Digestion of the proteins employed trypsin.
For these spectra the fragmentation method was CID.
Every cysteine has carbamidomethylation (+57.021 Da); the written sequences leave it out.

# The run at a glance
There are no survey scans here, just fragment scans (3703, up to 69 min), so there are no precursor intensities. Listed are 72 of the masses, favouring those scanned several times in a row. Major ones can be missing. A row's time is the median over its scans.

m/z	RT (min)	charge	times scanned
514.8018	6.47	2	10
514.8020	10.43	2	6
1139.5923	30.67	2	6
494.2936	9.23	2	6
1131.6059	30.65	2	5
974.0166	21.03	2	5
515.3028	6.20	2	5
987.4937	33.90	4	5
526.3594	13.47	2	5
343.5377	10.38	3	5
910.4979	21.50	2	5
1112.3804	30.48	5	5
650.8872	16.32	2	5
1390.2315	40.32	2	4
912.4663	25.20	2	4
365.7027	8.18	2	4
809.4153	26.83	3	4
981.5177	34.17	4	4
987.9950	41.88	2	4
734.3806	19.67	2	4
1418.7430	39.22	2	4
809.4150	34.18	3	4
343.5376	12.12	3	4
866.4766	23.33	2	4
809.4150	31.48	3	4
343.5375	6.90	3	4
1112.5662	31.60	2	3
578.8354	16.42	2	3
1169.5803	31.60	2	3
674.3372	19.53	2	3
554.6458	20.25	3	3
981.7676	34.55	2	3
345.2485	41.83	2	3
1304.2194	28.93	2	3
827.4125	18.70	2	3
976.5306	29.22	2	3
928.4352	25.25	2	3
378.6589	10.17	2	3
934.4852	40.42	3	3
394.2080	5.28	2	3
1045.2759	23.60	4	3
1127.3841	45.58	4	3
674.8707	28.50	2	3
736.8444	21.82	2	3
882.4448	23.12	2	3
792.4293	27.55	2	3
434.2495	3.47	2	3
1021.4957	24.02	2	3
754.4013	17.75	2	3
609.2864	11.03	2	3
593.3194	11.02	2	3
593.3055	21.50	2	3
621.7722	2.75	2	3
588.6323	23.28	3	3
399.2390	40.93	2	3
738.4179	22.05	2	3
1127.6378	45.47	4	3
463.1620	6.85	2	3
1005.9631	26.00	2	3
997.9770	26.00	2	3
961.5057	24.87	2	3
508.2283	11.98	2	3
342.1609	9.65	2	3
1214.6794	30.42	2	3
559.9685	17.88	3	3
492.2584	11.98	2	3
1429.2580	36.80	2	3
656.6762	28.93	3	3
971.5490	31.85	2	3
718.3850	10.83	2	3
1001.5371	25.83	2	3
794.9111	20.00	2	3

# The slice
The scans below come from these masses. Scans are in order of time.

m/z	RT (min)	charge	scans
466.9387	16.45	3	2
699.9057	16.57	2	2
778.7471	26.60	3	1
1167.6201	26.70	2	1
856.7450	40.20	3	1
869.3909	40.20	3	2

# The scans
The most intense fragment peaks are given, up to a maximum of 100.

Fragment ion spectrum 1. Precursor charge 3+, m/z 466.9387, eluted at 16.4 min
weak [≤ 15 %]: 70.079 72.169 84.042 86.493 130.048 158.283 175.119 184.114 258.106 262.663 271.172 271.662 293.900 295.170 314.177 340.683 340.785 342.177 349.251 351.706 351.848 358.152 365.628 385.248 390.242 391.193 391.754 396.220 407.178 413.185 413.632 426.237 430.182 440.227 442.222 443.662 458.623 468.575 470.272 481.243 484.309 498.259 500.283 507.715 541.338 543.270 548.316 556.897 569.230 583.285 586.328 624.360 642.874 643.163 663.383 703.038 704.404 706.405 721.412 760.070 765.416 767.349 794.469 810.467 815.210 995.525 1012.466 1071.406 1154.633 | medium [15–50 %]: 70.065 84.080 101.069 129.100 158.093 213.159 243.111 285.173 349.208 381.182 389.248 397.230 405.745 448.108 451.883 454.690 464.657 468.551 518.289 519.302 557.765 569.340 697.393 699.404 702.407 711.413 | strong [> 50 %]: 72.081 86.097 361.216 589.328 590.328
Peak labels:
y1 175.119
y3 389.248
y4 518.289
y5 589.328
y5 2+ 295.170
y6 702.407
y6 2+ 351.706
y11 2+ 586.328
b5 470.272
b6 569.340
b6 2+ 285.173
b7 697.393
b7 2+ 349.208
b8 2+ 405.745
y1-NH3 158.093
y2-NH3 271.172
y4-H2O 500.283
y11-NH3 1154.633
b4-NH3 396.220
b7-NH3 2+ 340.683
b8-NH3 2+ 397.230
NAG internal 243.111
NAGV internal 342.177
V immonium 72.081
K-NH3 immonium 84.080
L/I immonium 86.097
Q immonium 101.069
Peptide matches: {"VKNAGVQLAETLR": 0.99}

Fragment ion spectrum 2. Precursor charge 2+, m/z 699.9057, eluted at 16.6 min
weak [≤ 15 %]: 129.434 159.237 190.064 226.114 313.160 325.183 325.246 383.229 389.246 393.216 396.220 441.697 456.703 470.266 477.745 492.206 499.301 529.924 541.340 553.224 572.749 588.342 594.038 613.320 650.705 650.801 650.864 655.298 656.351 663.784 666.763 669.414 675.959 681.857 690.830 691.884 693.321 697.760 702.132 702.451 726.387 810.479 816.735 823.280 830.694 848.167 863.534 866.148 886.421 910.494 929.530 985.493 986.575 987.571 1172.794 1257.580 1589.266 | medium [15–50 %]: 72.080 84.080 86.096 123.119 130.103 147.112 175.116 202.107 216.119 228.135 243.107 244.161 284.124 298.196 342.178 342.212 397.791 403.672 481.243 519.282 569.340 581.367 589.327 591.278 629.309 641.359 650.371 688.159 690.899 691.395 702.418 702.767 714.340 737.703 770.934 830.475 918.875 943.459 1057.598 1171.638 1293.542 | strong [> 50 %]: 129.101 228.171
Same neutral mass as scan 1, at another charge and at about the same time. The peaks in common include scan 1's b5, b6, y1, y3, y5 and y6.
Peak labels:
y1 175.116
y3 389.246
y5 589.327
y6 702.418
y7 830.475
y8 929.530
y9 986.575
y10 1057.598
y11 1171.638
y12 2+ 650.371
b2 228.171
b3 342.212
b5 470.266
b6 569.340
b8 810.479
y12-H2O 2+ 641.359
b3-NH3 325.183
b4-NH3 396.220
a6 541.340
p-H2O 2+ 690.899
p-NH3 2+ 691.395
AGV internal 228.135
NAG internal 243.107
NAGV internal 342.178
V immonium 72.080
K-NH3 immonium 84.080
L/I immonium 86.096
Peptide matches: {"VKNAGVQLAETLR": 0.99}

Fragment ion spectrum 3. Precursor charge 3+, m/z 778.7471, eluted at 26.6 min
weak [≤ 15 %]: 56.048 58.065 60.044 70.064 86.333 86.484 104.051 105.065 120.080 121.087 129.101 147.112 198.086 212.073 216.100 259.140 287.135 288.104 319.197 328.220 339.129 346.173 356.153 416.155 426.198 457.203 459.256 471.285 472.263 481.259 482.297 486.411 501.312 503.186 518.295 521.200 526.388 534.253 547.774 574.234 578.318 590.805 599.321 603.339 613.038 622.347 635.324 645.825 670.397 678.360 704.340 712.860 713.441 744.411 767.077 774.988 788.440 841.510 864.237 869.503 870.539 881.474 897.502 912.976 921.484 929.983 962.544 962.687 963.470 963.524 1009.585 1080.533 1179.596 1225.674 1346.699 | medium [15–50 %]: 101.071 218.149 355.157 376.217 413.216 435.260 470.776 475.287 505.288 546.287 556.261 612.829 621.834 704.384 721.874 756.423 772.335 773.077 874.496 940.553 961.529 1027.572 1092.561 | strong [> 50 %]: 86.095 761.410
Peak labels:
y1 147.112
y2 218.149
y3 319.197
y4 376.217
y5 475.287
y6 603.339
y7 704.384
y8 761.410
y9 874.496
y10 961.529
y10 2+ 481.259
y11 1092.561
y12 1179.596
b3 346.173
b4 459.256
b5 546.287
b7 756.423
b8 869.503
b9 940.553
b10 1027.572
y1-H2O 129.101
y10-H2O 2+ 472.263
y13-NH3 2+ 645.825
y19-NH3 2+ 929.983
a5 518.295
a8 841.510
p-NH3 3+ 773.077
ASQ internal 287.135
PLLAS internal 482.297
S immonium 60.044
P immonium 70.064
L/I immonium 86.095
Q immonium 101.071
M immonium 104.051
F immonium 120.080
Peptide matches: {"TPFISPLLASQSMSIGTQVGTAK": 0.99}

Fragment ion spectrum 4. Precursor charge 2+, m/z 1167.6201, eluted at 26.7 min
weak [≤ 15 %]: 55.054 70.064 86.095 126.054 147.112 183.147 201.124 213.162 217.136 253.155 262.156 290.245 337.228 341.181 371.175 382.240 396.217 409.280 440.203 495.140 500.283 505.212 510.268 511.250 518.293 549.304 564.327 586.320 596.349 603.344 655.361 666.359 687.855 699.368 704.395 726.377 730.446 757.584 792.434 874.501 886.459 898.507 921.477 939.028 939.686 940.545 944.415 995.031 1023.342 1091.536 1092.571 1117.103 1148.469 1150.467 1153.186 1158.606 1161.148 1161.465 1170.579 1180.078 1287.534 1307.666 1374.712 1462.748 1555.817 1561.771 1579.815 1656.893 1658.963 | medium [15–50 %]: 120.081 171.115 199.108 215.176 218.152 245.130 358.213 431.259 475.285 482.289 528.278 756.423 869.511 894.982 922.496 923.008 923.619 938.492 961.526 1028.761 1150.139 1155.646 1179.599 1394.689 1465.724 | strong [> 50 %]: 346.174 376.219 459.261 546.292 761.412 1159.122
Same neutral mass as scan 3, at another charge and at about the same time. Shared peaks include scan 3's y5, y6, y7, y8, y9, y10, y11 and y12.
Peak labels:
y1 147.112
y2 218.152
y4 376.219
y5 475.285
y6 603.344
y7 704.395
y8 761.412
y9 874.501
y10 961.526
y11 1092.571
y12 1179.599
y13 1307.666
y14 1394.689
y15 1465.724
y18 2+ 894.982
y19 2+ 938.492
y20 2+ 995.031
y22 2+ 1117.103
b2 199.108
b3 346.174
b4 459.261
b5 546.292
b7 756.423
b8 869.511
b9 940.545
b11 1155.646
y2-NH3 201.124
y4-H2O 358.213
y6-NH3 586.320
y16-NH3 1561.771
y18-NH3 2+ 886.459
b5-H2O 528.278
b15-H2O 1555.817
a2 171.115
a5 518.293
p-H2O 2+ 1158.606
p-NH3 2+ 1159.122
PF internal 245.130
P immonium 70.064
L/I immonium 86.095
F immonium 120.081
Peptide matches: {"TPFISPLLASQSMSIGTQVGTAK": 0.99}

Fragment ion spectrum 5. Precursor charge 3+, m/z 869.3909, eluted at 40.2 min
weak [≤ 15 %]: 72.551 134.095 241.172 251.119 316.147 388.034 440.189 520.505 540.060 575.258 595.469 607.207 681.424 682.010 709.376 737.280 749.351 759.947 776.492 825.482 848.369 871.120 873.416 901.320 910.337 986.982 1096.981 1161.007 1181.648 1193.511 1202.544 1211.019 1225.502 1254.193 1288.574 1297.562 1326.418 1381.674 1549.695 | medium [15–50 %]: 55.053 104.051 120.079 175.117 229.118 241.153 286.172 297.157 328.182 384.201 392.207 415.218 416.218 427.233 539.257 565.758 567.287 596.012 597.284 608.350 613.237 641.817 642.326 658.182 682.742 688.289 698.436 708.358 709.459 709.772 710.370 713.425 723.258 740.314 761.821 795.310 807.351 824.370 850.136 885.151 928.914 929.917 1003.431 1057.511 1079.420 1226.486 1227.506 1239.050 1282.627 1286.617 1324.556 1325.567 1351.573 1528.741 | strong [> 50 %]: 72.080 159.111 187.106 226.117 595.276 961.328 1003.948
Peak labels:
y1 175.117
y5 595.276
y6 708.358
y9 1057.511
y12 1282.627
y12 2+ 641.817
y13 1381.674
y14 1528.741
y15 2+ 848.369
y16 2+ 929.917
y17 2+ 1003.431
y19 2+ 1161.007
b2 187.106
b3 286.172
b4 415.218
b9 1225.502
b10 1324.556
b13 1549.695
a2 159.111
PGA internal 226.117
VVE internal 328.182
PGAAFM internal 575.258
V immonium 72.080
M immonium 104.051
F immonium 120.079
b10 iso1 1325.567
Peptide matches: {"SVVEWFYEFVPGAAFMLGFSER and a calcium ion in place of two protons (+37.947 Da), position not fixed by the fragments": 0.90}

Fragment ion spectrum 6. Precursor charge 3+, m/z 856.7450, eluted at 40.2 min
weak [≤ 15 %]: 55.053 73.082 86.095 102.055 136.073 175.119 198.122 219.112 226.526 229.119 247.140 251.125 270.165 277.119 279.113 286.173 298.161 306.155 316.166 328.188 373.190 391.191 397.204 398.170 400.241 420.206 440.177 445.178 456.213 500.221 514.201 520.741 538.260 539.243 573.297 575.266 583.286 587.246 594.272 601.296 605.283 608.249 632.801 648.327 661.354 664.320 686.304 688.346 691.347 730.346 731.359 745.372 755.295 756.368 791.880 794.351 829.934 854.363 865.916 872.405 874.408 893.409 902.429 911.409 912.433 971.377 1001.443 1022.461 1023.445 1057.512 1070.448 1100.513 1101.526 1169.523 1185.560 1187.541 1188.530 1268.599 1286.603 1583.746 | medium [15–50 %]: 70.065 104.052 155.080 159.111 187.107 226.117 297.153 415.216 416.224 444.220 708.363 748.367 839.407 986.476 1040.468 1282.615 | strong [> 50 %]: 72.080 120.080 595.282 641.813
Against scan 5, this peptide measures about 37.94 Da lighter. Recurring here: scan 5's b3, b4, y1, y5, y6, y9, y12 and y12 2+. Moved by the same mass: that scan's b9 to 1187.541, b10 to 1286.603.
Peak labels:
y1 175.119
y3 391.191
y4 538.260
y5 595.282
y6 708.363
y7 839.407
y7 2+ 420.206
y8 986.476
y9 1057.512
y11 1185.560
y12 1282.615
y12 2+ 641.813
y13 2+ 691.347
b2 187.107
b3 286.173
b4 415.216
b5 601.296
b6 748.367
b8 1040.468
b9 1187.541
b10 1286.603
y9-NH3 2+ 520.741
y12-H2O 2+ 632.801
y14-NH3 2+ 756.368
y16-NH3 2+ 902.429
b4-H2O 397.204
b5-H2O 583.286
b6-H2O 730.346
b7-H2O 893.409
b8-H2O 1022.461
b9-H2O 1169.523
b10-H2O 1268.599
a2 159.111
a5 573.297
PG internal 155.080
AF internal 219.112
PGA internal 226.117
VE internal 229.119
EF internal 277.119
FM internal 279.113
PGAA internal 297.153
VVE internal 328.188
FYE internal 440.177
PGAAF internal 444.220
PGAAFM internal 575.266
FYEF internal 587.246
P immonium 70.065
V immonium 72.080
L/I immonium 86.095
E immonium 102.055
M immonium 104.052
F immonium 120.080
Y immonium 136.073
V immonium iso1 73.082
Peptide matches: {"SVVEWFYEFVPGAAFMLGFSER": 0.99}

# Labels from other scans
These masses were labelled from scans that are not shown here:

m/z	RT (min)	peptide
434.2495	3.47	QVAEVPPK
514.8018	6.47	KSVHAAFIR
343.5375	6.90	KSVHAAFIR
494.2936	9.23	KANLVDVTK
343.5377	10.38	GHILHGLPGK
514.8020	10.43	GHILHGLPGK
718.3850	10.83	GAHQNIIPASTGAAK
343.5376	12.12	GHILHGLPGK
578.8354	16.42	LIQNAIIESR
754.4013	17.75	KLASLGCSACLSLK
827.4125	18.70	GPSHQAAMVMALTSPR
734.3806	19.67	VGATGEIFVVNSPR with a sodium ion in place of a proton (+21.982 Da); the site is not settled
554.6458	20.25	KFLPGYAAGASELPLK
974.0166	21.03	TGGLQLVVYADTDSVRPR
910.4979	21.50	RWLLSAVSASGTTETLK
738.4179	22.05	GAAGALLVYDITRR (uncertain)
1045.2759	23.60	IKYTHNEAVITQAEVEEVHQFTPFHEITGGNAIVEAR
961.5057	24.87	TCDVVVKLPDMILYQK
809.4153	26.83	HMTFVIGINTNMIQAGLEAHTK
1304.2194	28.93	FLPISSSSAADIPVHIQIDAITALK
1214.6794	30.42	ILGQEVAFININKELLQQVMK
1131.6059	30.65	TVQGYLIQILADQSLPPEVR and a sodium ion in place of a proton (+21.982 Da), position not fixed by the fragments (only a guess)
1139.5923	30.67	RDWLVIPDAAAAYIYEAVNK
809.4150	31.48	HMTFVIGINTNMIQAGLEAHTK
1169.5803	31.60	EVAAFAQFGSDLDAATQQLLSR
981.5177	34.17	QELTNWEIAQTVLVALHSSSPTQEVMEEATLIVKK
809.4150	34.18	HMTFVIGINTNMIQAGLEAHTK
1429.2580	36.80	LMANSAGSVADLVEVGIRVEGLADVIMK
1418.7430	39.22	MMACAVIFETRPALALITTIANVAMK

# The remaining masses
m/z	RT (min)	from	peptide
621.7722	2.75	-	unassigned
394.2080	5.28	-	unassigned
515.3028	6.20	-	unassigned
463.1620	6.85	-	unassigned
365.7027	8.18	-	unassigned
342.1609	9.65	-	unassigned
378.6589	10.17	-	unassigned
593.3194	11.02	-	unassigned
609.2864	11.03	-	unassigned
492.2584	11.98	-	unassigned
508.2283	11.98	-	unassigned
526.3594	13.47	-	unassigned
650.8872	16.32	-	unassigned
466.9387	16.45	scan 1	VKNAGVQLAETLR
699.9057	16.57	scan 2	VKNAGVQLAETLR
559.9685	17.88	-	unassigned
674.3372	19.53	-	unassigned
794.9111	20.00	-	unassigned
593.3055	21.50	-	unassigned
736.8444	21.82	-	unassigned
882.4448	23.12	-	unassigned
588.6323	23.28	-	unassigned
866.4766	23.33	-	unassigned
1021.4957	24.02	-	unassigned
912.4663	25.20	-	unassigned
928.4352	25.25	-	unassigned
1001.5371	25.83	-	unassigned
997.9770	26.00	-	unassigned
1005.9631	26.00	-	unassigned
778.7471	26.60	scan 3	TPFISPLLASQSMSIGTQVGTAK
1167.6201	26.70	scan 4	TPFISPLLASQSMSIGTQVGTAK
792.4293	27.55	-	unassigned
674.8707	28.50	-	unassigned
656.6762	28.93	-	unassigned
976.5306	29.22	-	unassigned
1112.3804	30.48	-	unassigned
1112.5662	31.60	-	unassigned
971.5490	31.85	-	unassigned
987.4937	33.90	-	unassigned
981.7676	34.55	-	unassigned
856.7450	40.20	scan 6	SVVEWFYEFVPGAAFMLGFSER
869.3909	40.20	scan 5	SVVEWFYEFVPGAAFMLGFSER with a calcium ion in place of two protons (+37.947 Da) (unlocalised)
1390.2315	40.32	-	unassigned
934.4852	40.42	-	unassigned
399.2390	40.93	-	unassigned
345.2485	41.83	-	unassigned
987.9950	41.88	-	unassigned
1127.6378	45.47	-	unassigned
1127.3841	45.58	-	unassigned